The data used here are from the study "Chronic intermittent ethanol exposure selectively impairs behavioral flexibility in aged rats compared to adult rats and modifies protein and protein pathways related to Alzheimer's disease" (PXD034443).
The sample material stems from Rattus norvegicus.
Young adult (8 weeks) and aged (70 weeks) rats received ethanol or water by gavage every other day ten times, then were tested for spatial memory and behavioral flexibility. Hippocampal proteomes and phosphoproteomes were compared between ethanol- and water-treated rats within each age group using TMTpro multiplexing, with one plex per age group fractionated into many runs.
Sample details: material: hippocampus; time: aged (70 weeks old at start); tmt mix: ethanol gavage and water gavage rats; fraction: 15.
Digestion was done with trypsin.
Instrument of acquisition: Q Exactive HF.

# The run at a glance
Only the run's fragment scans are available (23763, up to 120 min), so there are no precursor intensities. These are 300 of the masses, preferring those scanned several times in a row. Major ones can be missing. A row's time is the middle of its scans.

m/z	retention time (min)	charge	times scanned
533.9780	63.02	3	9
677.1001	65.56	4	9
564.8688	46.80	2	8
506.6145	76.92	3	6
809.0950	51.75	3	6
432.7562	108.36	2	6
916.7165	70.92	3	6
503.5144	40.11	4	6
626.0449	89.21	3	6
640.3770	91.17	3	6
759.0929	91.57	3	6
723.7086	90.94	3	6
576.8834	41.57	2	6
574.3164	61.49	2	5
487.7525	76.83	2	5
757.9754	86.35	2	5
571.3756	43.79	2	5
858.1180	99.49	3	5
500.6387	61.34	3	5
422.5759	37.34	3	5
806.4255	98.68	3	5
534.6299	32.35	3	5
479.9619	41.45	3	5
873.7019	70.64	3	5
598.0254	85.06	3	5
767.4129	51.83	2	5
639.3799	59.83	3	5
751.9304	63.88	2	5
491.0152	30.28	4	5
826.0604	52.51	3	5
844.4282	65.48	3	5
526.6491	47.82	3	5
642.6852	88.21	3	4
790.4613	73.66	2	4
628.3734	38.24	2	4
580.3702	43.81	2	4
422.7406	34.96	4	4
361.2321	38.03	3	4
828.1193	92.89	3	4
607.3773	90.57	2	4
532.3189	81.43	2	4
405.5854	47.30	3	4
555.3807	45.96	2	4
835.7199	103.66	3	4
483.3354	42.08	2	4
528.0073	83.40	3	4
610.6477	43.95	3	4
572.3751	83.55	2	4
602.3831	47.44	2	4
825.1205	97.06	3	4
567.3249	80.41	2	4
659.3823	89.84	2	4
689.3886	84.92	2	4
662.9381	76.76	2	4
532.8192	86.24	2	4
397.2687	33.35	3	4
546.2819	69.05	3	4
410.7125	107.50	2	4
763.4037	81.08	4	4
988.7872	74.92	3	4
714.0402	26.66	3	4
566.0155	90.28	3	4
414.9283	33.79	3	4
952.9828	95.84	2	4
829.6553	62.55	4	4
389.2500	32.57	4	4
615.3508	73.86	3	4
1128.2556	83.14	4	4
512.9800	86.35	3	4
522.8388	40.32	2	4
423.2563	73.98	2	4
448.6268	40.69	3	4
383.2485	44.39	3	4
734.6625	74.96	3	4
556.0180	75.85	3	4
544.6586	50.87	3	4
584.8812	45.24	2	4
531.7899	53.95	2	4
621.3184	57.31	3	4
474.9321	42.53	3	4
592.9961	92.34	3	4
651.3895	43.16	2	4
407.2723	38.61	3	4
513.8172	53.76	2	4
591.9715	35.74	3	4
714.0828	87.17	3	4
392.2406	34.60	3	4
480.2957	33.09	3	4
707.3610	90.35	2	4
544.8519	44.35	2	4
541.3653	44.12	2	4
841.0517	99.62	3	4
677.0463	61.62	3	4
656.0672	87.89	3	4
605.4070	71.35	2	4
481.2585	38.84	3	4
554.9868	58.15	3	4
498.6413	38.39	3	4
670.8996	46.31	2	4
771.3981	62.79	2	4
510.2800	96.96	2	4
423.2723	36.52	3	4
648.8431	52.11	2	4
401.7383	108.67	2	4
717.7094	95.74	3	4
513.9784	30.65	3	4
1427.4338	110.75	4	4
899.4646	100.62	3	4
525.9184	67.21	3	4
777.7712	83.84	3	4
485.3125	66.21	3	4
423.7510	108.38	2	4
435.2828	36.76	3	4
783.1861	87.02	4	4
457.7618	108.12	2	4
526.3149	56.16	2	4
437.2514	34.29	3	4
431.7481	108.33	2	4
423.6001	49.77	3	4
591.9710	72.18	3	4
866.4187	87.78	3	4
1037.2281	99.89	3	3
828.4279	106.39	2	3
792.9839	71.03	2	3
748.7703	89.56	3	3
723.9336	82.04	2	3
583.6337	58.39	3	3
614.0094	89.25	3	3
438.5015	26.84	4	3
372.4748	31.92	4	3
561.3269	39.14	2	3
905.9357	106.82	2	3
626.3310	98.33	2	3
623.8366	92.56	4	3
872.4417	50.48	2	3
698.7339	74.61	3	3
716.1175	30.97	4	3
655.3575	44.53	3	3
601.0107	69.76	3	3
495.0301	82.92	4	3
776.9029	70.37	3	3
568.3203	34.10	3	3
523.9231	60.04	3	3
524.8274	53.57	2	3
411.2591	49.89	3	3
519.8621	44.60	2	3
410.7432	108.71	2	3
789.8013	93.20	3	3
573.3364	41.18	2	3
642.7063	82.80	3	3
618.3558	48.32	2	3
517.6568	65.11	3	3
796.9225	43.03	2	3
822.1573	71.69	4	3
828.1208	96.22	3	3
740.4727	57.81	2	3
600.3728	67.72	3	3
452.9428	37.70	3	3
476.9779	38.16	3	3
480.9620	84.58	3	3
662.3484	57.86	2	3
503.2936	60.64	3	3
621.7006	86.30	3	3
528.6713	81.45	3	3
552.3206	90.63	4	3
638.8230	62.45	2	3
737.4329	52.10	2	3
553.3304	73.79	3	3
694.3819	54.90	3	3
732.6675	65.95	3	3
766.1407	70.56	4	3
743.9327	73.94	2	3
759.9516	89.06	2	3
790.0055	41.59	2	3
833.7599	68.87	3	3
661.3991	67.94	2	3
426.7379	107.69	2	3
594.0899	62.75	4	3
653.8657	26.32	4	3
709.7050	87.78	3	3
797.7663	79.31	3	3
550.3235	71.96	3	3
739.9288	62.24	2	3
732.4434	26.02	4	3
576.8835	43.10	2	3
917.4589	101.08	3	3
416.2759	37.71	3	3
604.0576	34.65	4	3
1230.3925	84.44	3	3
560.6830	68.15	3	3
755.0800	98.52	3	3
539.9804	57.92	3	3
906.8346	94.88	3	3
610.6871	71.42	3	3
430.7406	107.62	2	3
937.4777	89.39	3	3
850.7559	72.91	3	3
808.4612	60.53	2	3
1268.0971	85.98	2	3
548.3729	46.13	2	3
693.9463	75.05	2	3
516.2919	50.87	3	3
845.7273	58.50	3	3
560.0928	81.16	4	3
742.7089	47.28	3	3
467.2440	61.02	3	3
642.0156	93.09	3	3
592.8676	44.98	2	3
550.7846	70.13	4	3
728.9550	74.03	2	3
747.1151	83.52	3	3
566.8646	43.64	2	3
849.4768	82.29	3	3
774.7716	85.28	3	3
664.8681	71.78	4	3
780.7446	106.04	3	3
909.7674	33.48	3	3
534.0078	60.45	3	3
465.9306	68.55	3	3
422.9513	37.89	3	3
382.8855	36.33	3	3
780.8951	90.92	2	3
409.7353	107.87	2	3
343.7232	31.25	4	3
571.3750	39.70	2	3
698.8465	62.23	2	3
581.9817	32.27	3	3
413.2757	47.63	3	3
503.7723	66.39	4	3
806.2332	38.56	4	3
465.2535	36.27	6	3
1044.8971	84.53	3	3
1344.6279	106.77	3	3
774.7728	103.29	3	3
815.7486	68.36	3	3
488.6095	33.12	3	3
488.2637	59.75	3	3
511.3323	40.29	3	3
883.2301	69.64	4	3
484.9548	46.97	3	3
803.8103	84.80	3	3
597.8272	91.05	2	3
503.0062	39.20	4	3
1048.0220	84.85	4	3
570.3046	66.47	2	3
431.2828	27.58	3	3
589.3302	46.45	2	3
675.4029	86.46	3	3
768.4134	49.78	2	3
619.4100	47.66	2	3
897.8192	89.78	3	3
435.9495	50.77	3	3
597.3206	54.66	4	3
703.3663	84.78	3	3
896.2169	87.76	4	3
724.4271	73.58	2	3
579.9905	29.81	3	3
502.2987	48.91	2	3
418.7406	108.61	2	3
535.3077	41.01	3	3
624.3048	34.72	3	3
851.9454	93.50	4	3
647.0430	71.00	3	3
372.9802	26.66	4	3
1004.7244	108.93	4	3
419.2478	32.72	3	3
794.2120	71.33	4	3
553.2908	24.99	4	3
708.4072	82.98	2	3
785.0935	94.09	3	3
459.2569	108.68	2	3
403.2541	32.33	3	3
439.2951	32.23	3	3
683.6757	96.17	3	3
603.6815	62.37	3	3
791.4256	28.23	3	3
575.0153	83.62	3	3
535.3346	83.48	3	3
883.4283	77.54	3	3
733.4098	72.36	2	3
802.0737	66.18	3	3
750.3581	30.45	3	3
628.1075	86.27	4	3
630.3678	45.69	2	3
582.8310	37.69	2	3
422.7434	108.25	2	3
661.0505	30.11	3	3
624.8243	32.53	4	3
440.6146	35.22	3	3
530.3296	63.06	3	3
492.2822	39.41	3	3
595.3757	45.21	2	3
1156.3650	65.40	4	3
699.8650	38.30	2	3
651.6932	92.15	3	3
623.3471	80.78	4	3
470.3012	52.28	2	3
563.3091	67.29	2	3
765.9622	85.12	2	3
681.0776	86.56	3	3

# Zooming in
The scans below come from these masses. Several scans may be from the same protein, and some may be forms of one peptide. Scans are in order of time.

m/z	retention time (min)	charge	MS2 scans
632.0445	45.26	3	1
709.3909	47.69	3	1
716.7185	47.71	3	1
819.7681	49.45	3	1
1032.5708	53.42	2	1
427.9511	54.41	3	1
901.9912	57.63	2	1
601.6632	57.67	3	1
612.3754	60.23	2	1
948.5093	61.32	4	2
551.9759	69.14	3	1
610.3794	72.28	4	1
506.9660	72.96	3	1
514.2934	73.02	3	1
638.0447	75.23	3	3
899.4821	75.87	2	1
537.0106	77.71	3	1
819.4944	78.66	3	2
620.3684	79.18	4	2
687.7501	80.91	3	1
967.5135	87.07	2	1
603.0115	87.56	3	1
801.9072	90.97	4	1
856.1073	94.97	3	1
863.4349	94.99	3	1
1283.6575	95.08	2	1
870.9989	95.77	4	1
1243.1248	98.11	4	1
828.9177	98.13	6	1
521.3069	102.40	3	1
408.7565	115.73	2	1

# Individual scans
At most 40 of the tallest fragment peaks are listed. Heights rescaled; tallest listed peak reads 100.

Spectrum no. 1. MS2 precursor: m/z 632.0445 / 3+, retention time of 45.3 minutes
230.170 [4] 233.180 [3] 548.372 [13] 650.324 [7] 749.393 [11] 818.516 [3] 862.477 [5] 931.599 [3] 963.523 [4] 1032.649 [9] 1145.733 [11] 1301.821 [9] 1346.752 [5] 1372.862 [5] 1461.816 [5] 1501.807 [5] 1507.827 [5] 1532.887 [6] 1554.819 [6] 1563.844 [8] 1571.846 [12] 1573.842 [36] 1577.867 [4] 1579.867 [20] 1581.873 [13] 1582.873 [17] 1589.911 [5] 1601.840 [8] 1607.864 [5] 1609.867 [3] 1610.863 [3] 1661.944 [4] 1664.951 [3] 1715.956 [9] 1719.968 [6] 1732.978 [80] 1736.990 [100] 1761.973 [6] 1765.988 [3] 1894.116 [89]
Suggested sequence: (+304.21)-GC(+57.02)AGVITLNRPK(+304.21), confident
Protein: 3-hydroxyisobutyryl-CoA hydrolase, mitochondrial (Hibch, Q5XIE6)
Ions assigned:
548.372  y2
818.516  y4
931.599  y5
1032.649  y6
1145.733  y7
1301.821  y9
1372.862  y10
1532.887  y11
650.324  b4
749.393  b5
862.477  b6
963.523  b7
1346.752  b10
1894.116  precursor

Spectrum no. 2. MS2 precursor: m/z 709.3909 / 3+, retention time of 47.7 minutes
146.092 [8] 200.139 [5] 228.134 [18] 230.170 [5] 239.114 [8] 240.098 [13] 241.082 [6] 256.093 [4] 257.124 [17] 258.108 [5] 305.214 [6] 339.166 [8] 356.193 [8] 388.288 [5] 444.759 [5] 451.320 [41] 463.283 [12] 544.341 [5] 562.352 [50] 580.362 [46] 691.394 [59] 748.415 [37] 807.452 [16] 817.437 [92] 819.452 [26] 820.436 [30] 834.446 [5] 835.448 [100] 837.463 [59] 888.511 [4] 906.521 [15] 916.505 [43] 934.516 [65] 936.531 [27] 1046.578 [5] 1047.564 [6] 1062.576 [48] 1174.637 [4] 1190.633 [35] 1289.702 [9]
Suggested sequence: (+304.21)-GTVEGSVQQVQEEK(+304.21), confident
Protein: PHD finger protein 24 (Phf24, A0A8I6GMB9)
Ions assigned:
451.320  y1
580.362  y2
837.463  y4
936.531  y5
463.283  b2
562.352  b3
691.394  b4
748.415  b5
835.448  b6
934.516  b7
1062.576  b8
1190.633  b9
1289.702  b10
819.452  y4-H2O
820.436  y4-NH3
1046.578  y6-H2O
1047.564  y6-NH3
1174.637  y7-H2O
544.341  b3-H2O
817.437  b6-H2O
916.505  b7-H2O
807.452  a6
906.521  a7
200.139  internal VQ-CO
228.134  internal VQ
240.098  internal QE-H2O
257.124  internal QQ
258.108  internal QE
356.193  internal VQQ
305.214  cleaved tag

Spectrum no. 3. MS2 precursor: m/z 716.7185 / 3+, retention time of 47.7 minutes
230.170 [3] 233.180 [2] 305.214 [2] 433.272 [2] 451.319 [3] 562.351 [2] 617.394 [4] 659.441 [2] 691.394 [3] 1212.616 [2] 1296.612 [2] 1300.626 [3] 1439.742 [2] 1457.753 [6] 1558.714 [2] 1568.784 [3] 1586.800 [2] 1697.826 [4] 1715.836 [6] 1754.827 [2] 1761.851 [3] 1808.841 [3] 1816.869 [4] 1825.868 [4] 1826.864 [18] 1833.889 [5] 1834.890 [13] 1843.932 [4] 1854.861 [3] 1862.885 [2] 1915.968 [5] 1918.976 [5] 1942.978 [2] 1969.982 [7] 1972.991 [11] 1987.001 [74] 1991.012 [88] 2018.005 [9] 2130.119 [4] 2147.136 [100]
Suggested sequence: (+304.21)-GTVEGSVQQVQEEK(+304.21) with a sodium ion in place of a proton (+21.982 Da); the site is not settled, doubtful
Protein: PHD finger protein 24 (Phf24, A0A8I6GMB9), if the peptide is right
Ions assigned:
451.319  y1
1457.753  y10
1586.800  y11
562.351  b3
691.394  b4
1568.784  b12
1697.826  b13
1439.742  y10-H2O
305.214  cleaved tag

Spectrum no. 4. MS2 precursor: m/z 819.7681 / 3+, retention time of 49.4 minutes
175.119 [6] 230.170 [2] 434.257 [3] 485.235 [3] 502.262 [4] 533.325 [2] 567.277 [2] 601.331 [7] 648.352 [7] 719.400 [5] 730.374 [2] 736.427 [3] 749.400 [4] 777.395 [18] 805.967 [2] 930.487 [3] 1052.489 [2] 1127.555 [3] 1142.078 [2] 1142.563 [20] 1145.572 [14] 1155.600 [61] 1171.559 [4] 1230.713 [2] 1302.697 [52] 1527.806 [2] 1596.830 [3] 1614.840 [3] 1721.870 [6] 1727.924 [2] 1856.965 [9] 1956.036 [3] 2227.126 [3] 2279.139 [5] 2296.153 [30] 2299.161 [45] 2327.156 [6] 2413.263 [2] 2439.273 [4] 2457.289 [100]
Suggested sequence: (+304.21)-SSTRPPSVADPQSLEVPTER, fairly confident
Protein: WW domain binding protein 1-like (Wbp1l, P0C1G7)
Ions assigned:
175.119  y1
502.262  y4
601.331  y5
730.374  y6
930.487  y8
1155.600  y10
1721.870  y16
736.427  b4
1302.697  b10
1527.806  b12
1614.840  b13
1727.924  b14
1856.965  b15
1956.036  b16
485.235  y4-NH3
719.400  b4-NH3
1596.830  b13-H2O
2457.289  precursor
567.277  internal PPSVAD

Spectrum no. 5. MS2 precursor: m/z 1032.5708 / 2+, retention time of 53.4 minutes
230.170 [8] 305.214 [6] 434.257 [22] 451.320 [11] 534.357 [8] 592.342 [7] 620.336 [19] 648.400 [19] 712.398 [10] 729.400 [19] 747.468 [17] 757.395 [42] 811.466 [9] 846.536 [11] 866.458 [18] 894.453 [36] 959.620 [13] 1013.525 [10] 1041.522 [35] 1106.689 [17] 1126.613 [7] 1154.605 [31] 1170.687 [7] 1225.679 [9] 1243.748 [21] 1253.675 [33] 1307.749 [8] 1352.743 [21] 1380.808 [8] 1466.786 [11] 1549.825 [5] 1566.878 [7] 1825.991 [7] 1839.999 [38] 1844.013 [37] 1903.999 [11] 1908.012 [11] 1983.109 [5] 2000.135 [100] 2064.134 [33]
Suggested sequence: (+304.21)-EWHHFLVVNM(+15.99)K(+304.21), confident
Protein: Phosphatidylethanolamine-binding protein 1 (Pebp1, P31044)
Ions assigned:
451.320  y1
712.398  y3
811.466  y4
1170.687  y7
1307.749  y8
434.257  b1
620.336  b2
757.395  b3
894.453  b4
1041.522  b5
1154.605  b6
1253.675  b7
1352.743  b8
1466.786  b9
534.357  y2-CH4SO
648.400  y3-CH4SO
747.468  y4-CH4SO
846.536  y5-CH4SO
959.620  y6-CH4SO
1106.689  y7-CH4SO
1243.748  y8-CH4SO
1380.808  y9-CH4SO
1566.878  y10-CH4SO
1549.825  b10-CH4SO
592.342  a2
729.400  a3
866.458  a4
1013.525  a5
1126.613  a6
1225.679  a7
2064.134  precursor
305.214  cleaved tag

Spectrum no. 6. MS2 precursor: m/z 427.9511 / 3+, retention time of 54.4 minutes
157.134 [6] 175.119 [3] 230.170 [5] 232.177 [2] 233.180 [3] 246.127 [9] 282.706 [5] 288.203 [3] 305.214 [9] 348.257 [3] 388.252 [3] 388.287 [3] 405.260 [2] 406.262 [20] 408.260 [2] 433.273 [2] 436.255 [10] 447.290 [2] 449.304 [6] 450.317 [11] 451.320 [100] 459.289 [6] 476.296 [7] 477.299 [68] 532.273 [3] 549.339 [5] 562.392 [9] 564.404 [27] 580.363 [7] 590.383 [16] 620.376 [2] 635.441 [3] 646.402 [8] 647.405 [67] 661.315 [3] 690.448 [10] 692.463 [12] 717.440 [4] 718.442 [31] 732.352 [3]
Suggested sequence: (+304.21)-TAIGALK(+304.21), confident
Protein: 26S proteasome non-ATPase regulatory subunit 13 (Psmd13, B0BN93)
Ions assigned:
451.320  y1
564.404  y2
282.706  y2^2+
635.441  y3
692.463  y4
406.262  b1
477.299  b2
590.383  b3
647.405  b4
718.442  b5
459.289  b2-H2O
449.304  a2
562.392  a3
690.448  a5
305.214  cleaved tag

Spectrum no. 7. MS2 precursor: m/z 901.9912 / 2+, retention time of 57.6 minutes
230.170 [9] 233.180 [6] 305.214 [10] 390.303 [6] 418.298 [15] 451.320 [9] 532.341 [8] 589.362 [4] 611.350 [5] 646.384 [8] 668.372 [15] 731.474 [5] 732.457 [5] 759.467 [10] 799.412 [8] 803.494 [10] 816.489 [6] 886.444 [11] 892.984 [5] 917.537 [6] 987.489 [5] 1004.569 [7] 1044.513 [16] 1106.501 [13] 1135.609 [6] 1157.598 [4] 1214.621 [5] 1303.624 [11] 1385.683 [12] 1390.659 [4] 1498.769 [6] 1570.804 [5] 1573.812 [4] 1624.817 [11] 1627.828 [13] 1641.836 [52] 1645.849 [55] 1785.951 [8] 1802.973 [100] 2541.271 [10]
Suggested sequence: (+304.21)-LNGGLGTSMGC(+57.02)K(+304.21), confident
Protein: UTP--glucose-1-phosphate uridylyltransferase (Ugp2, A0A9K3Y8H8)
Ions assigned:
451.320  y1
611.350  y2
668.372  y3
799.412  y4
886.444  y5
987.489  y6
1044.513  y7
1157.598  y8
1214.621  y9
1385.683  y11
418.298  b1
532.341  b2
589.362  b3
646.384  b4
759.467  b5
816.489  b6
917.537  b7
1004.569  b8
1135.609  b9
390.303  a1
731.474  a5
892.984  precursor-H2O^2+
1802.973  precursor
305.214  cleaved tag

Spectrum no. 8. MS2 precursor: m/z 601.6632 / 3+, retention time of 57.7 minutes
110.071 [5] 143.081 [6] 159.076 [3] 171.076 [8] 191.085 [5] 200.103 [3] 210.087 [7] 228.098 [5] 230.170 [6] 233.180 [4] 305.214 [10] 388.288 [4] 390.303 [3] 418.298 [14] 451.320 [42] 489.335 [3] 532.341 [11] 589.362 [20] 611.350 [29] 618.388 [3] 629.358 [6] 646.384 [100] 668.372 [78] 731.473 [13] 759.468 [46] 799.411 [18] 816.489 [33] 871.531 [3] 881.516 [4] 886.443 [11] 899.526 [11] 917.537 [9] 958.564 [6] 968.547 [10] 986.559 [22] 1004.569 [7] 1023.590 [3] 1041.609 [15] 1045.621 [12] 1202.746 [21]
The same neutral mass as scan 7, in a different charge state and at about the same time. Shared peaks include scan 7's b6, b7, b8, y1, y2, y3, y4 and y5.
Suggested sequence: (+304.21)-LNGGLGTSMGC(+57.02)K(+304.21), confident
Protein: UTP--glucose-1-phosphate uridylyltransferase (Ugp2, A0A9K3Y8H8)
Ions assigned:
451.320  y1
611.350  y2
668.372  y3
799.411  y4
886.443  y5
418.298  b1
532.341  b2
589.362  b3
646.384  b4
759.468  b5
816.489  b6
917.537  b7
1004.569  b8
629.358  b4-NH3
899.526  b7-H2O
986.559  b8-H2O
390.303  a1
618.388  a4
731.473  a5
159.076  internal GT
305.214  cleaved tag

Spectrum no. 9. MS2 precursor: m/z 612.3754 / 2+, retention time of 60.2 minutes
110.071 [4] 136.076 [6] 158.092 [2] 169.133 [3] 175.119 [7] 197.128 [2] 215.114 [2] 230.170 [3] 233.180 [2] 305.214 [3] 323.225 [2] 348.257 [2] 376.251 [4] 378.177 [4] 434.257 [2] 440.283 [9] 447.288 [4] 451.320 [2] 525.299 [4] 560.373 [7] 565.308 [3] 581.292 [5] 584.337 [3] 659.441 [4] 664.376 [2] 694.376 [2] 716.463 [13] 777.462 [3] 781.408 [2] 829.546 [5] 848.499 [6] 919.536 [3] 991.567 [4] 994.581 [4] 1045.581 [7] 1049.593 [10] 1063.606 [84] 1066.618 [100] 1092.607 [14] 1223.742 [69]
Suggested sequence: (+304.21)-AALVGIYGR, confident
Protein: Teneurin transmembrane protein 4 (Tenm4, A0ABK0LJN5)
Ions assigned:
175.119  y1
565.308  y5
664.376  y6
777.462  y7
848.499  y8
376.251  b1
447.288  b2
560.373  b3
659.441  b4
716.463  b5
829.546  b6
158.092  y1-NH3
215.114  y2-NH3
378.177  y3-NH3
348.257  a1
1223.742  precursor
136.076  immonium Y
305.214  cleaved tag

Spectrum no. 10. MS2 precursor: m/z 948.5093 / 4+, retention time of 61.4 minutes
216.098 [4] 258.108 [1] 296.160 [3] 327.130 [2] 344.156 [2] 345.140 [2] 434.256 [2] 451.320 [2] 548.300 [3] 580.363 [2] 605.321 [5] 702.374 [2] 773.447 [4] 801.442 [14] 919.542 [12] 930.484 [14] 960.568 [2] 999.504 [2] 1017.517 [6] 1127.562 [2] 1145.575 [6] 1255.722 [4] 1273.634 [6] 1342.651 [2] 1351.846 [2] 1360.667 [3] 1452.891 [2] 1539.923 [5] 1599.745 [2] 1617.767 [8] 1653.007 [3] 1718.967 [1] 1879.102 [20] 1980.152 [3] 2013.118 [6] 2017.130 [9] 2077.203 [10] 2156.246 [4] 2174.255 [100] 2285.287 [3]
Suggested sequence: (+304.21)-ENGPVESQQSQEPPTPELSTK(+304.21)PLEEK(+304.21), confident
Protein: Calmin (Clmn, A0A8I5ZQ75)
Ions assigned:
451.320  y1
580.363  y2
919.542  y5
1351.846  y6
1452.891  y7
1539.923  y8
1653.007  y9
1879.102  y11
1980.152  y12
2077.203  y13
2174.255  y14
434.256  b1
548.300  b2
605.321  b3
702.374  b4
801.442  b5
930.484  b6
1017.517  b7
1145.575  b8
1273.634  b9
1360.667  b10
1617.767  b12
2156.246  y14-H2O
2285.287  y15-H2O
999.504  b7-H2O
1127.562  b8-H2O
1342.651  b10-H2O
1599.745  b12-H2O
773.447  a5
216.098  internal SQ
258.108  internal QE
296.160  internal PPT
327.130  internal ESQ-H2O
344.156  internal SQQ
345.140  internal ESQ
960.568  internal PELSTK(+304.21)

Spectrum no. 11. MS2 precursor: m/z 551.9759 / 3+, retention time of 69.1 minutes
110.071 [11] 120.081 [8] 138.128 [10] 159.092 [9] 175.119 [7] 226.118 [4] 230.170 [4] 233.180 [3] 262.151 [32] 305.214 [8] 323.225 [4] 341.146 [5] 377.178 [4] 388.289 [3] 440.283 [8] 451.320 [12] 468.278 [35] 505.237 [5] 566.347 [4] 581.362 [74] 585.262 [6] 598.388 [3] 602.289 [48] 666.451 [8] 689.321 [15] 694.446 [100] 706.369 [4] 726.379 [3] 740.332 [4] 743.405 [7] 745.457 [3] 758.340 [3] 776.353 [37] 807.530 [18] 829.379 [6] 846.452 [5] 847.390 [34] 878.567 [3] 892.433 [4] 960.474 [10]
Suggested sequence: (+304.21)-YLLLASSPQDSR, confident
Protein: TBC1 domain family member 17 (Tbc1d17, A6JAS9)
Ions assigned:
175.119  y1
262.151  y2
377.178  y3
505.237  y4
602.289  y5
689.321  y6
776.353  y7
847.390  y8
960.474  y9
468.278  b1
581.362  b2
694.446  b3
807.530  b4
878.567  b5
585.262  y5-NH3
758.340  y7-H2O
829.379  y8-H2O
440.283  a1
666.451  a3
226.118  internal PQ
341.146  internal PQD
305.214  cleaved tag

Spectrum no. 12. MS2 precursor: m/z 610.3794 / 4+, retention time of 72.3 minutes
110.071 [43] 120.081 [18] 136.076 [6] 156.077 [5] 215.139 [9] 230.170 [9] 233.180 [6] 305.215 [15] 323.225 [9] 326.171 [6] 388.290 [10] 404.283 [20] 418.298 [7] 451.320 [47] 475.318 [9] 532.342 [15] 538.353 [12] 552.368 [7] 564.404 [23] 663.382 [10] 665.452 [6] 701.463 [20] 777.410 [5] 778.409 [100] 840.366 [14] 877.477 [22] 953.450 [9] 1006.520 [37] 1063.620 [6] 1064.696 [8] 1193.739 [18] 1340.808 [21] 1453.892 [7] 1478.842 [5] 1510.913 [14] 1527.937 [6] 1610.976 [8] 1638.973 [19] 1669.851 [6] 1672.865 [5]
Suggested sequence: (+304.21)-VLK(+304.21)DEFLGQVHLK(+304.21), confident
Protein: Calpain-5 (Capn5, Q8R4C0)
Ions assigned:
451.320  y1
564.404  y2
701.463  y3
404.283  b1
1064.696  b4
1193.739  b5
1340.808  b6
1453.892  b7
1510.913  b8
1638.973  b9
1610.976  a9
110.071  immonium H
120.081  immonium F
305.215  cleaved tag

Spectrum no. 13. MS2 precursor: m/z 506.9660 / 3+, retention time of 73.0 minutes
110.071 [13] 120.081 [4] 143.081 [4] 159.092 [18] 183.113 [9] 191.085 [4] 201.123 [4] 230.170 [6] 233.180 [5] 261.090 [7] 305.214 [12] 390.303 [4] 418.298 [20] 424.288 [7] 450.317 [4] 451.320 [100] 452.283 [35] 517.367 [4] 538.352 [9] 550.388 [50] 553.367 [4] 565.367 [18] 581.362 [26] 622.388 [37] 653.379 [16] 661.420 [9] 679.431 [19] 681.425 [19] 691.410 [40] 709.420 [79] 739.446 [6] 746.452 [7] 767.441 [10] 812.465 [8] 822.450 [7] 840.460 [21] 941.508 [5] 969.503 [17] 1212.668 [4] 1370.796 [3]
Suggested sequence: (+304.21)-FLGSMEVK(+304.21), confident
Protein: Adaptor protein, phosphotyrosine interacting with PH domain and leucine zipper 1 (Appl1, A0ABK0M7T7)
Ions assigned:
451.320  y1
550.388  y2
679.431  y3
452.283  b1
565.367  b2
622.388  b3
709.420  b4
840.460  b5
969.503  b6
661.420  y3-H2O
691.410  b4-H2O
822.450  b5-H2O
424.288  a1
681.425  a4
812.465  a5
941.508  a6
261.090  internal ME
120.081  immonium F
305.214  cleaved tag

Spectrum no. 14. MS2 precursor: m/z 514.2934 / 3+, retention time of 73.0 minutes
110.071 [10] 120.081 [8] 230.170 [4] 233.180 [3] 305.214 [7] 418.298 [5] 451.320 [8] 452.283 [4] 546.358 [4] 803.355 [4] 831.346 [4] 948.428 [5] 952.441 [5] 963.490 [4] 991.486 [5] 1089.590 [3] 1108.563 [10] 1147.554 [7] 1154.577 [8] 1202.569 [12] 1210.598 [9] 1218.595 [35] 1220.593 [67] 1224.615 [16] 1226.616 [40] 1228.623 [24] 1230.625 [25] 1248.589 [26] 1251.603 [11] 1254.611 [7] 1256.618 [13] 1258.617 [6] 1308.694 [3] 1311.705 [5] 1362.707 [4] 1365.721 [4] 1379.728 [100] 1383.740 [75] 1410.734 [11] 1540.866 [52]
Suggested sequence: unknown

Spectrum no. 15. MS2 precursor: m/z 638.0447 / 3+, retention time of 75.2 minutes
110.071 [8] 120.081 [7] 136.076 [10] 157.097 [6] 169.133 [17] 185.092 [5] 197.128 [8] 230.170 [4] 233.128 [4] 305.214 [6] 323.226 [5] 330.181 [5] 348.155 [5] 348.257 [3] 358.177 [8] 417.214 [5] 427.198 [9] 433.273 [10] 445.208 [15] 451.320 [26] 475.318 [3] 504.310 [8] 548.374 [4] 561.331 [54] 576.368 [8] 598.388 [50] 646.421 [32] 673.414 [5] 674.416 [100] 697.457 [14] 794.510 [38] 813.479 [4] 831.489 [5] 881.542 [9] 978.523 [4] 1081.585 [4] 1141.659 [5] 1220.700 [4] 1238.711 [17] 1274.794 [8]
Suggested sequence: (+304.21)-QAGLPPYSPVFK(+304.21), confident
Protein: Mitochondrial carrier homolog 1 (Mtch1, B0BN30)
Ions assigned:
451.320  y1
598.388  y2
697.457  y3
794.510  y4
881.542  y5
1141.659  y7
1238.711  y8
433.273  b1
504.310  b2
561.331  b3
674.416  b4
1220.700  y8-H2O
646.421  a4
157.097  internal SP-CO
169.133  internal PV-CO
185.092  internal SP
197.128  internal PV
348.155  internal PYS
358.177  internal PPY
445.208  internal PPYS
120.081  immonium F
136.076  immonium Y
305.214  cleaved tag

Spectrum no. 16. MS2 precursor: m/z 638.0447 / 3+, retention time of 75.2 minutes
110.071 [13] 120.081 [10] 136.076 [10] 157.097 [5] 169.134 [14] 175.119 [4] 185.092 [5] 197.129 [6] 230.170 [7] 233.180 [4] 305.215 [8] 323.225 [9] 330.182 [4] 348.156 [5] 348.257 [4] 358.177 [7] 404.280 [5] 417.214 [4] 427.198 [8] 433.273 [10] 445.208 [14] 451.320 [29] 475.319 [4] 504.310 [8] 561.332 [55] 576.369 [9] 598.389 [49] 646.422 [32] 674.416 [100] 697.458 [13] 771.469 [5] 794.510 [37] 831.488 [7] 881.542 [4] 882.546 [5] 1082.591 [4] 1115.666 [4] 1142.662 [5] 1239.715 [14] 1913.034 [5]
The same precursor as scan 15 and at about the same time. Shared peaks include that scan's b2, b3, b4, y1, y2, y3, y4 and y5.
Suggested sequence: (+304.21)-QAGLPPYSPVFK(+304.21), confident
Protein: Mitochondrial carrier homolog 1 (Mtch1, B0BN30)
Ions assigned:
451.320  y1
598.389  y2
697.458  y3
794.510  y4
881.542  y5
433.273  b1
504.310  b2
561.332  b3
674.416  b4
771.469  b5
646.422  a4
157.097  internal SP-CO
169.134  internal PV-CO
185.092  internal SP
197.129  internal PV
348.156  internal PYS
358.177  internal PPY
445.208  internal PPYS
120.081  immonium F
136.076  immonium Y
305.215  cleaved tag

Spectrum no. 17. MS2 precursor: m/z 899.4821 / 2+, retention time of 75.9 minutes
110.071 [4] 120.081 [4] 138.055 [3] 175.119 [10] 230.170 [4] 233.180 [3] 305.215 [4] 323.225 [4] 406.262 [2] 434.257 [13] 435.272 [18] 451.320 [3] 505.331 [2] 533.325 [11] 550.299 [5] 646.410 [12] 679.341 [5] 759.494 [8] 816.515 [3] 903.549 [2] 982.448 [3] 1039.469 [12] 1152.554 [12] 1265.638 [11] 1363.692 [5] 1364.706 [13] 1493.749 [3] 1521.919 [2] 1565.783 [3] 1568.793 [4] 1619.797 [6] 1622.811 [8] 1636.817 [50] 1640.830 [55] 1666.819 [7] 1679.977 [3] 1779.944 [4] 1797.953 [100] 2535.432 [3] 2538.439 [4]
Suggested sequence: (+304.21)-EVILGSSEEDFIR, confident
Protein: 1-phosphatidylinositol 3-phosphate 5-kinase (Pikfyve, A0A8I5YBG1)
Ions assigned:
175.119  y1
435.272  y3
550.299  y4
679.341  y5
982.448  y8
1039.469  y9
1152.554  y10
1265.638  y11
1364.706  y12
434.257  b1
533.325  b2
646.410  b3
759.494  b4
816.515  b5
903.549  b6
1363.692  b10
406.262  a1
505.331  a2
1797.953  precursor
120.081  immonium F
305.215  cleaved tag

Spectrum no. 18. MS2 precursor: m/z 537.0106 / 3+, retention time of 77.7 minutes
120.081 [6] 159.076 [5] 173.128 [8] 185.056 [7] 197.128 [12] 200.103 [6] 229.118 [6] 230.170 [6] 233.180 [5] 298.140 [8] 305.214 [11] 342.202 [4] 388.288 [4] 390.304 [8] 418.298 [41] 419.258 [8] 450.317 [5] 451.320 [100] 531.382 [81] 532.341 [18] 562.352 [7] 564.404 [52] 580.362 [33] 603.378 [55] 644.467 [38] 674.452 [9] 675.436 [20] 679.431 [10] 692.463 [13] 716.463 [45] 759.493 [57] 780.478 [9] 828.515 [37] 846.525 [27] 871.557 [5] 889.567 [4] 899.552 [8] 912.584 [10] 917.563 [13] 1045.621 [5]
Suggested sequence: (+304.21)-ILLDSAQLK(+304.21), confident
Protein: 1-phosphatidylinositol 3-phosphate 5-kinase (Pikfyve, A0A8I5YBG1)
Ions assigned:
451.320  y1
564.404  y2
692.463  y3
418.298  b1
531.382  b2
644.467  b3
759.493  b4
846.525  b5
917.563  b6
1045.621  b7
674.452  y3-H2O
675.436  y3-NH3
828.515  b5-H2O
899.552  b6-H2O
390.304  a1
889.567  a6
159.076  internal SA
200.103  internal AQ
229.118  internal LD
342.202  internal LLD
305.214  cleaved tag

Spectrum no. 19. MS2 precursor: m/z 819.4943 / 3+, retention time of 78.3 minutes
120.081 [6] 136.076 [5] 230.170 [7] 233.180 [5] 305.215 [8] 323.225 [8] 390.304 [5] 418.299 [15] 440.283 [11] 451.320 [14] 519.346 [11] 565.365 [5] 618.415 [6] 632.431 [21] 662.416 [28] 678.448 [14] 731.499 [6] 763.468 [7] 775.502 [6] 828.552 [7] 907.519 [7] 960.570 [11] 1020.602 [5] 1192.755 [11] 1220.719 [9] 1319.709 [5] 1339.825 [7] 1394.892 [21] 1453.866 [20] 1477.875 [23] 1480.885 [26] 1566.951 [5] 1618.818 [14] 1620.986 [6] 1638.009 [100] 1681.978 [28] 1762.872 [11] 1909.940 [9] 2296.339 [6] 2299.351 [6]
Suggested sequence: (+304.21)-K(+304.21)LGGVEFNIDLPNK(+304.21), fairly confident
Protein: Copper transport protein ATOX1 (Atox1, Q9WUC4)
Ions assigned:
451.320  y1
565.365  y2
662.416  y3
775.502  y4
1192.755  b6
1339.825  b7
1453.866  b8
1566.951  b9
1681.978  b10
120.081  immonium F
305.215  cleaved tag

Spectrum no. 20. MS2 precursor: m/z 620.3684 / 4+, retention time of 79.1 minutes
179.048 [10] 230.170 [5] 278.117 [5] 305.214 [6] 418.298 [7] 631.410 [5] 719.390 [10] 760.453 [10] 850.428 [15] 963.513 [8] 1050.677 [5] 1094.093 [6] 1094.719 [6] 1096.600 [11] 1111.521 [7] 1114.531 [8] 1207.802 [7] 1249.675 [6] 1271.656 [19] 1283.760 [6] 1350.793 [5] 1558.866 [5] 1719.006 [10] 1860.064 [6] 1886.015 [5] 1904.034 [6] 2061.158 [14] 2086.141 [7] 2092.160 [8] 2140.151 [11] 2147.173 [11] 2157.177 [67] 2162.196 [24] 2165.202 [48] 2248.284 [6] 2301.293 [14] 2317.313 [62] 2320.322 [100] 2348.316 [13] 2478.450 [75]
Suggested sequence: (+304.21)-LGGVEFNIDLPNK(+304.21)K(+304.21) and a sodium ion in place of a proton (+21.982 Da), position not fixed by the fragments, tentative
Protein: Copper transport protein ATOX1 (Atox1, Q9WUC4), if the peptide is right
Ions assigned:
1094.719  y4
1207.802  y5
1719.006  y9
2061.158  y13
418.298  b1
631.410  b4
760.453  b5
1271.656  b9
2478.450  precursor
305.214  cleaved tag

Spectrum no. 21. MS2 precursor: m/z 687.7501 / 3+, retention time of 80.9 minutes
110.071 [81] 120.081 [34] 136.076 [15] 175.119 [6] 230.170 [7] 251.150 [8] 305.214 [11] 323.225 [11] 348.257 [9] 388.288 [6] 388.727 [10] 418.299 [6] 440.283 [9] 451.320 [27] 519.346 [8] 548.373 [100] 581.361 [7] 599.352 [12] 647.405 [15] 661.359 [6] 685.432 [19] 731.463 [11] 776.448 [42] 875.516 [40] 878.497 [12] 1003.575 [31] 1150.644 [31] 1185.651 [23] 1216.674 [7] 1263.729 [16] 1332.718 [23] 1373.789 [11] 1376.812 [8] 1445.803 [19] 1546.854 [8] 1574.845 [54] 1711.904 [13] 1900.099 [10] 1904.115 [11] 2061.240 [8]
Suggested sequence: (+304.21)-TLQEVQFLLHPK(+304.21), confident
Protein: Poly [ADP-ribose] polymerase (Parp14, F1LZ05)
Ions assigned:
451.320  y1
548.373  y2
685.432  y3
519.346  b2
647.405  b3
776.448  b4
875.516  b5
1003.575  b6
1150.644  b7
1263.729  b8
1376.812  b9
2061.240  precursor
251.150  internal LH
110.071  immonium H
120.081  immonium F
305.214  cleaved tag

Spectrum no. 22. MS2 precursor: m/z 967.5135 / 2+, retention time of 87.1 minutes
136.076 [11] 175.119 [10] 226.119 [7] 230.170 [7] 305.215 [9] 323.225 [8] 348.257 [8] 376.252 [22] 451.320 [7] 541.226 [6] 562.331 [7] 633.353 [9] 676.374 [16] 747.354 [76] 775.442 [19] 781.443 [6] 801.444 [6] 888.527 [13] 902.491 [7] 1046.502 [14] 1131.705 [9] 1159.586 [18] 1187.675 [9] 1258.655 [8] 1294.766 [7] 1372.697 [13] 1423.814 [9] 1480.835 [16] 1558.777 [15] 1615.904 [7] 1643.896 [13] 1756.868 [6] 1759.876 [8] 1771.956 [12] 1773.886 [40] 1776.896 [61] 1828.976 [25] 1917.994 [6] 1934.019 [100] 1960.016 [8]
Suggested sequence: (+304.21)-AWNVLALDGSNWQR, confident
Protein: F-box/LRR-repeat protein 20 (Fbxl20, Q9QZH7)
Ions assigned:
175.119  y1
747.354  y6
1046.502  y9
1159.586  y10
1258.655  y11
1372.697  y12
1558.777  y13
376.252  b1
562.331  b2
676.374  b3
775.442  b4
888.527  b5
1187.675  b8
348.257  a1
1934.019  precursor
305.215  cleaved tag

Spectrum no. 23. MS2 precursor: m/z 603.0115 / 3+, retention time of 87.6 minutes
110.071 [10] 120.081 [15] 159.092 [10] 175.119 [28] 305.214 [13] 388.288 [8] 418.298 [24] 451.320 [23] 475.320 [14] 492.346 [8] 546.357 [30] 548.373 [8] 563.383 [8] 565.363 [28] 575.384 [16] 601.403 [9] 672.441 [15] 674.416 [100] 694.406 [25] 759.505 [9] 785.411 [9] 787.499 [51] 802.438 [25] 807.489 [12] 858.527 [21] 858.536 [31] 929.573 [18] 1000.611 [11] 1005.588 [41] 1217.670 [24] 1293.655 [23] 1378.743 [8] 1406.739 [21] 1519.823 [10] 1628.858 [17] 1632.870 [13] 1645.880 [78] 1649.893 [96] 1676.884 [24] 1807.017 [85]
Suggested sequence: (+304.21)-ERPDFWASLLLR, confident
Protein: Leucine rich repeat containing 75A (Lrrc75a, A0ABK0MAP6)
Ions assigned:
175.119  y1
601.403  y5
672.441  y6
858.527  y7
1005.588  y8
1217.670  y10
802.438  b4
1293.655  b8
1406.739  b9
1519.823  b10
785.411  b4-NH3
1378.743  a9
1807.017  precursor
120.081  immonium F
159.092  immonium W
305.214  cleaved tag
Likely also present: (+304.21)-LQQIAAALENK(+304.21) (3+), giving y1 451.320, b2 546.357, y2 565.363, b3 674.416, y3 694.406, b4 787.499, y4 807.489, b5 858.536, b6 929.573, b7 1000.611

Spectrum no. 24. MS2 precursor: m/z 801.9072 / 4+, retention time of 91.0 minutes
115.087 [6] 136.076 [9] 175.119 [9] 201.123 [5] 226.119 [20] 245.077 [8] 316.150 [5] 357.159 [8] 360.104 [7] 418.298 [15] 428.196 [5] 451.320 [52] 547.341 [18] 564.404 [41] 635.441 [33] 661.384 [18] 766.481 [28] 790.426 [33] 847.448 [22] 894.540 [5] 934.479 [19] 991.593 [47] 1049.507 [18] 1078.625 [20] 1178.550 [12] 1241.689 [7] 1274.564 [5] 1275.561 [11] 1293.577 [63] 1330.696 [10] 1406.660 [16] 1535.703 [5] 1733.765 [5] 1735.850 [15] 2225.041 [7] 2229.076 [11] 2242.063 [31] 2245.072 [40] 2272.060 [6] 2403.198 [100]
Suggested sequence: (+304.21)-LENEGSDEDIETDVLYSPQMALK(+304.21), confident
Protein: Protein O-GlcNAcase (Oga, Q8VIJ5)
Ions assigned:
451.320  y1
564.404  y2
635.441  y3
766.481  y4
894.540  y5
991.593  y6
1078.625  y7
1241.689  y8
418.298  b1
547.341  b2
661.384  b3
790.426  b4
847.448  b5
934.479  b6
1049.507  b7
1178.550  b8
1293.577  b9
1406.660  b10
1535.703  b11
1275.561  b9-H2O
1733.765  b13-H2O
226.119  internal PQ
245.077  internal DE
316.150  internal TDV
357.159  internal PQM
360.104  internal DED
428.196  internal PQMA
136.076  immonium Y

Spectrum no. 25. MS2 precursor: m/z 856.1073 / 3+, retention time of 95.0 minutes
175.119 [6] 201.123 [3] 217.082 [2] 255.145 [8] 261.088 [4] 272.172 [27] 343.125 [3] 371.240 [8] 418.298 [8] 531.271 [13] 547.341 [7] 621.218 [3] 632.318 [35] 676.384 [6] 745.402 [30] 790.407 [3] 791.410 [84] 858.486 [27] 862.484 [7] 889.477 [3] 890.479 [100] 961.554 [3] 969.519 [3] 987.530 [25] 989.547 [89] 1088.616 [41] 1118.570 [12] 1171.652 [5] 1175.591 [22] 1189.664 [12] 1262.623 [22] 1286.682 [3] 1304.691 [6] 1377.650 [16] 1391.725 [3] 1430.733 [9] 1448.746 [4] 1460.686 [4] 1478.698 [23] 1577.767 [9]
Suggested sequence: (+304.21)-IEEDVVVTDSGMELLTC(+57.02)VPR, confident
Protein: Xaa-Pro dipeptidase (Pepd, Q5I0D7)
Ions assigned:
175.119  y1
272.172  y2
371.240  y3
531.271  y4
632.318  y5
745.402  y6
858.486  y7
987.530  y8
1118.570  y9
1175.591  y10
1262.623  y11
1377.650  y12
1478.698  y13
1577.767  y14
418.298  b1
547.341  b2
676.384  b3
791.410  b4
890.479  b5
989.547  b6
1088.616  b7
1189.664  b8
1304.691  b9
1391.725  b10
1448.746  b11
255.145  y2-NH3
969.519  y8-H2O
1460.686  y13-H2O
1171.652  b8-H2O
1286.682  b9-H2O
1430.733  b11-H2O
862.484  a5
961.554  a6
201.123  internal VT
217.082  internal TD
261.088  internal ME

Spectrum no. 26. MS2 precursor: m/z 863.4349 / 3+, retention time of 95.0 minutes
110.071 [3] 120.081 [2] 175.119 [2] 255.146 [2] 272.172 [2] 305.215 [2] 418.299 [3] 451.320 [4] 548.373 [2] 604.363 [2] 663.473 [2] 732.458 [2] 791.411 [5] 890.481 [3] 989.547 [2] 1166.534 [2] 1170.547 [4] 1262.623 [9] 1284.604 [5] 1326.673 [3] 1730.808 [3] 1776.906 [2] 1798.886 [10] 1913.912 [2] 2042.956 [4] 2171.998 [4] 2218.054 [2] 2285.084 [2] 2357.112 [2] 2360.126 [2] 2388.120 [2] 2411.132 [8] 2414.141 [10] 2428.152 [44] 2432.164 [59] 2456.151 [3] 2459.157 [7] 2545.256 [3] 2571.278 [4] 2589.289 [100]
Suggested sequence: (+304.21)-IEEDVVVTDSGMELLTC(+57.02)VPR + a sodium ion in place of a proton (+21.982 Da) (site open), tentative
Protein: Xaa-Pro dipeptidase (Pepd, Q5I0D7), if the peptide is right
Ions assigned:
175.119  y1
272.172  y2
1262.623  y11
418.299  b1
791.411  b4
890.481  b5
989.547  b6
1326.673  b9
1730.808  b13
2218.054  b17
255.146  y2-NH3
305.215  cleaved tag

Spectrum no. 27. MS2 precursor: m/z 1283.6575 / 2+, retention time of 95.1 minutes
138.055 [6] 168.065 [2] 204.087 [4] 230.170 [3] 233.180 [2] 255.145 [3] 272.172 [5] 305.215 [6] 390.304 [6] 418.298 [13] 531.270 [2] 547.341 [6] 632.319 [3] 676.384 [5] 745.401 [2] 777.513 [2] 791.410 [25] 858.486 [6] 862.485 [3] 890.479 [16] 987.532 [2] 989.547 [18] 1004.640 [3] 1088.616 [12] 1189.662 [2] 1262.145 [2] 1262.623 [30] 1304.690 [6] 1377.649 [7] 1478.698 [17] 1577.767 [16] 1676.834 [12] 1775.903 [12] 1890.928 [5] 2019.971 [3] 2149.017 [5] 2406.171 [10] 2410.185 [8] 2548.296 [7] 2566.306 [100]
The same neutral mass as scan 25, in a different charge state and at about the same time. Shared peaks include scan 25's y5, y6, y7, y8, y11, y12, y13 and y14.
Suggested sequence: (+304.21)-IEEDVVVTDSGMELLTC(+57.02)VPR, confident
Protein: Xaa-Pro dipeptidase (Pepd, Q5I0D7)
Ions assigned:
272.172  y2
531.270  y4
632.319  y5
745.401  y6
858.486  y7
987.532  y8
1262.623  y11
1377.649  y12
1478.698  y13
1577.767  y14
1676.834  y15
1775.903  y16
1890.928  y17
2019.971  y18
2149.017  y19
418.298  b1
547.341  b2
676.384  b3
791.410  b4
890.479  b5
989.547  b6
1088.616  b7
1189.662  b8
1304.690  b9
255.145  y2-NH3
390.304  a1
862.485  a5
2566.306  precursor
305.215  cleaved tag

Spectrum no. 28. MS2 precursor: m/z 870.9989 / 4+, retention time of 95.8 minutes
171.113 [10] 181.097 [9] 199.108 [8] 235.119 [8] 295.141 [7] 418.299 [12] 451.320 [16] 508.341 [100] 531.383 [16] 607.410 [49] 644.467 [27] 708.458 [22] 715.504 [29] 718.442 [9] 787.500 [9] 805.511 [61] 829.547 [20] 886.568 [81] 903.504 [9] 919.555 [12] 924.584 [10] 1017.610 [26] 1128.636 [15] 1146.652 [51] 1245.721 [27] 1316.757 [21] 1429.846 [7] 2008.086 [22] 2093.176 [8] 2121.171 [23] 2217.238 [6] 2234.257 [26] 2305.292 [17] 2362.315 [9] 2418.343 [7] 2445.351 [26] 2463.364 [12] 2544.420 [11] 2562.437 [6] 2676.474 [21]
Suggested sequence: (+304.21)-LLLANGMEVALQSEPHLLAGTVNPTVGK(+304.21), confident
Protein: Teneurin transmembrane protein 4 (Tenm4, A0ABK0LJN5)
Ions assigned:
451.320  y1
508.341  y2
607.410  y3
708.458  y4
805.511  y5
919.555  y6
418.299  b1
531.383  b2
644.467  b3
715.504  b4
829.547  b5
886.568  b6
1017.610  b7
1146.652  b8
1245.721  b9
1316.757  b10
1429.846  b11
2008.086  b16
2121.171  b17
2234.257  b18
2305.292  b19
2362.315  b20
2463.364  b21
2562.437  b22
2676.474  b23
787.500  y5-H2O
1128.636  b8-H2O
2217.238  b18-NH3
2445.351  b21-H2O
2544.420  b22-H2O
2093.176  a17
171.113  internal VA
181.097  internal PT-H2O
199.108  internal PT
235.119  internal PH

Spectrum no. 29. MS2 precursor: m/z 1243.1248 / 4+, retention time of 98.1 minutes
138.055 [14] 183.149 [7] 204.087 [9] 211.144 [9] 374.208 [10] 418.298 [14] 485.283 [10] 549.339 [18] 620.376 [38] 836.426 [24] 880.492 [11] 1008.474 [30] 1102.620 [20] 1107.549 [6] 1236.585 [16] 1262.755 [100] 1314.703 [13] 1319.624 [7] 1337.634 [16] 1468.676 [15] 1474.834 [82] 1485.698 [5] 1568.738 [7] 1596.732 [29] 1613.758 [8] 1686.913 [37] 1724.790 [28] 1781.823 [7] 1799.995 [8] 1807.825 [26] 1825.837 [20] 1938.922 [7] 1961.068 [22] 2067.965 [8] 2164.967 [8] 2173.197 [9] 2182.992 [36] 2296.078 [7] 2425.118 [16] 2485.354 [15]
Suggested sequence: (+304.21)-REMDGDVETMQQTIEDLEVASDPLYLPDPDPTK(+304.21)FPVNR, confident
Protein: Adaptor protein, phosphotyrosine interacting with PH domain and leucine zipper 1 (Appl1, A0ABK0M7T7)
Ions assigned:
485.283  y4
1262.755  y8
1474.834  y10
1686.913  y12
1799.995  y13
2173.197  y16
836.426  b4
1008.474  b6
1107.549  b7
1236.585  b8
1337.634  b9
1468.676  b10
1596.732  b11
1724.790  b12
1825.837  b13
1938.922  b14
2067.965  b15
2182.992  b16
2296.078  b17
2425.118  b18
1319.624  b9-H2O
1807.825  b13-H2O
2164.967  b16-H2O
1568.738  a11
183.149  internal PL-CO
211.144  internal PL
374.208  internal PLY

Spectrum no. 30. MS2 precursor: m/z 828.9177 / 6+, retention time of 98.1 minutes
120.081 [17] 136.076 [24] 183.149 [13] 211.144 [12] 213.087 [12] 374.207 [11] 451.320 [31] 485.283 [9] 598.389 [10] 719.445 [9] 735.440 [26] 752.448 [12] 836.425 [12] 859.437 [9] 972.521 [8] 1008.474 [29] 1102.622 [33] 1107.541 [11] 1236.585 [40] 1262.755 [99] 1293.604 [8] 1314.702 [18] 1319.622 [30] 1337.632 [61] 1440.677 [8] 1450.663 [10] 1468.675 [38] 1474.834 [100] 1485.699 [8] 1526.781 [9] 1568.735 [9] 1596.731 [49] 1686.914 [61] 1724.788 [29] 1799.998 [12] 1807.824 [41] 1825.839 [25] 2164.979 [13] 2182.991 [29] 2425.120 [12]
Suggested sequence: none found

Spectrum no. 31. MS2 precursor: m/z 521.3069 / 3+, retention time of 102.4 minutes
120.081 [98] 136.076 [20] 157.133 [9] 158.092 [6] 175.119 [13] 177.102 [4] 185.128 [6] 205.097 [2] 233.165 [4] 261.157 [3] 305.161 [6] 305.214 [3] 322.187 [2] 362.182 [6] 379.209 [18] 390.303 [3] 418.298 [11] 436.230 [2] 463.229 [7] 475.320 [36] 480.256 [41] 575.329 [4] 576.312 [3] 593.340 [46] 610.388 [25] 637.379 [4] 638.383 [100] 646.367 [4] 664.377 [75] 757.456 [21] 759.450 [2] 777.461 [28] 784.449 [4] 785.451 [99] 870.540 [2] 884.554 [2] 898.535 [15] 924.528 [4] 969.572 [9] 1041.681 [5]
Suggested sequence: (+304.21)-LGYFLALTGFR, confident
Protein: 3-hydroxyisobutyryl-CoA hydrolase, mitochondrial (Hibch, Q5XIE6)
Ions assigned:
175.119  y1
322.187  y2
379.209  y3
480.256  y4
593.340  y5
664.377  y6
777.461  y7
924.528  y8
418.298  b1
475.320  b2
638.383  b3
785.451  b4
898.535  b5
969.572  b6
158.092  y1-NH3
305.161  y2-NH3
362.182  y3-NH3
463.229  y4-NH3
575.329  y5-H2O
576.312  y5-NH3
646.367  y6-H2O
759.450  y7-H2O
390.303  a1
610.388  a3
757.456  a4
870.540  a5
157.133  internal LA-CO
177.102  internal GF-CO
185.128  internal LA
205.097  internal GF
233.165  internal FL-CO
261.157  internal FL
120.081  immonium F
136.076  immonium Y
305.214  cleaved tag

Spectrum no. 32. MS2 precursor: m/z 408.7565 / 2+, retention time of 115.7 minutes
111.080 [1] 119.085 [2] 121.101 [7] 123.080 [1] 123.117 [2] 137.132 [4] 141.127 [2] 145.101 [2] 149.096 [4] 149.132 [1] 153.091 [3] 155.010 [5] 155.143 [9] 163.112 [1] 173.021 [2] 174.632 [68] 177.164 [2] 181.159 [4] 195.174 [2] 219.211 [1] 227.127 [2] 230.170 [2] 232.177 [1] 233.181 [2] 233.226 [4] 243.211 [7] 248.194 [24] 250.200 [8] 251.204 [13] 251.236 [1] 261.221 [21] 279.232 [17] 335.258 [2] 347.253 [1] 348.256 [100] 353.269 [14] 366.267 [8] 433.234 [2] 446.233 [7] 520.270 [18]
Suggested sequence: not identified

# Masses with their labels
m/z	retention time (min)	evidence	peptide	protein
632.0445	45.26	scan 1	(+304.21)-GC(+57.02)AGVITLNRPK(+304.21)	Hibch
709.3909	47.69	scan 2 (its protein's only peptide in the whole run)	(+304.21)-GTVEGSVQQVQEEK(+304.21)	Phf24 (rests on one peptide)
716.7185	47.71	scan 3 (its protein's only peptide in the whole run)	(+304.21)-GTVEGSVQQVQEEK(+304.21) with a sodium ion in place of a proton (+21.982 Da) (unlocalised) (only a guess)	Phf24, if the peptide is right (rests on one peptide)
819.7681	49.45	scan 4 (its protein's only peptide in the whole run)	(+304.21)-SSTRPPSVADPQSLEVPTER	Wbp1l (rests on one peptide)
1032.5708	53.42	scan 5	(+304.21)-EWHHFLVVNM(+15.99)K(+304.21)	Pebp1
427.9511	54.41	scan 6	(+304.21)-TAIGALK(+304.21)	Psmd13
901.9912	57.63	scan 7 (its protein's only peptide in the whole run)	(+304.21)-LNGGLGTSMGC(+57.02)K(+304.21)	Ugp2 (rests on one peptide)
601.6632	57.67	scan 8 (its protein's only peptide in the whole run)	(+304.21)-LNGGLGTSMGC(+57.02)K(+304.21)	Ugp2 (rests on one peptide)
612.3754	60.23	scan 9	(+304.21)-AALVGIYGR	Tenm4
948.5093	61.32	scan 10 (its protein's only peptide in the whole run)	(+304.21)-ENGPVESQQSQEPPTPELSTK(+304.21)PLEEK(+304.21)	Clmn (rests on one peptide)
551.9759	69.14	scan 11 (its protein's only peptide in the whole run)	(+304.21)-YLLLASSPQDSR	Tbc1d17 (rests on one peptide)
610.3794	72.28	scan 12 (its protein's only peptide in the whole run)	(+304.21)-VLK(+304.21)DEFLGQVHLK(+304.21)	Capn5 (rests on one peptide)
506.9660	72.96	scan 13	(+304.21)-FLGSMEVK(+304.21)	Appl1
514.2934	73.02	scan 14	not assigned	-
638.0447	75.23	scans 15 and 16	(+304.21)-QAGLPPYSPVFK(+304.21)	Mtch1
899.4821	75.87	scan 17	(+304.21)-EVILGSSEEDFIR	Pikfyve
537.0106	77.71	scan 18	(+304.21)-ILLDSAQLK(+304.21)	Pikfyve
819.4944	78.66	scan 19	(+304.21)-K(+304.21)LGGVEFNIDLPNK(+304.21)	Atox1
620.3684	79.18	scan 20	(+304.21)-LGGVEFNIDLPNK(+304.21)K(+304.21), carrying a sodium ion in place of a proton (+21.982 Da) at an undetermined site (only a guess)	Atox1, if the peptide is right
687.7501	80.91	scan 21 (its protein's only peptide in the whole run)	(+304.21)-TLQEVQFLLHPK(+304.21)	Parp14 (rests on one peptide)
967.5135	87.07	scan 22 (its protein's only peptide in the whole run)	(+304.21)-AWNVLALDGSNWQR	Fbxl20 (rests on one peptide)
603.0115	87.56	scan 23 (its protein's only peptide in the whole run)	(+304.21)-ERPDFWASLLLR	Lrrc75a (rests on one peptide)
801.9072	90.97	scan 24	(+304.21)-LENEGSDEDIETDVLYSPQMALK(+304.21)	Oga
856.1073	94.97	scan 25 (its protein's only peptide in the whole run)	(+304.21)-IEEDVVVTDSGMELLTC(+57.02)VPR	Pepd (rests on one peptide)
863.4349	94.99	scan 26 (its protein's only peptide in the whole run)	(+304.21)-IEEDVVVTDSGMELLTC(+57.02)VPR + a sodium ion in place of a proton (+21.982 Da) (site open) (only a guess)	Pepd, if the peptide is right (rests on one peptide)
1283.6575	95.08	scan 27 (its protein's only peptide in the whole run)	(+304.21)-IEEDVVVTDSGMELLTC(+57.02)VPR	Pepd (rests on one peptide)
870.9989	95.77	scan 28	(+304.21)-LLLANGMEVALQSEPHLLAGTVNPTVGK(+304.21)	Tenm4
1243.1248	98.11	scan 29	(+304.21)-REMDGDVETMQQTIEDLEVASDPLYLPDPDPTK(+304.21)FPVNR	Appl1
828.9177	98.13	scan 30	not assigned	-
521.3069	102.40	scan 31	(+304.21)-LGYFLALTGFR	Hibch
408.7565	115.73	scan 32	not assigned	-

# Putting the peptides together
- Scans 1 and 31: 2 peptides of 3-hydroxyisobutyryl-CoA hydrolase, mitochondrial (Hibch, Q5XIE6). These scans cover residues 43-54 and 190-200 of its 385 residues.
- Scans 9 and 28: 2 peptides of Teneurin transmembrane protein 4 (Tenm4, A0ABK0LJN5). These scans cover residues 568-576 and 1865-1892 of its 2864 residues.
- Scans 13 and 29: 2 peptides of Adaptor protein, phosphotyrosine interacting with PH domain and leucine zipper 1 (Appl1, A0ABK0M7T7). These scans cover residues 238-275 and 518-525 of its 720 residues.
- Scans 17 and 18: 2 peptides of 1-phosphatidylinositol 3-phosphate 5-kinase (Pikfyve, A0A8I5YBG1). These scans cover residues 380-388 and 1866-1878 of its 2129 residues.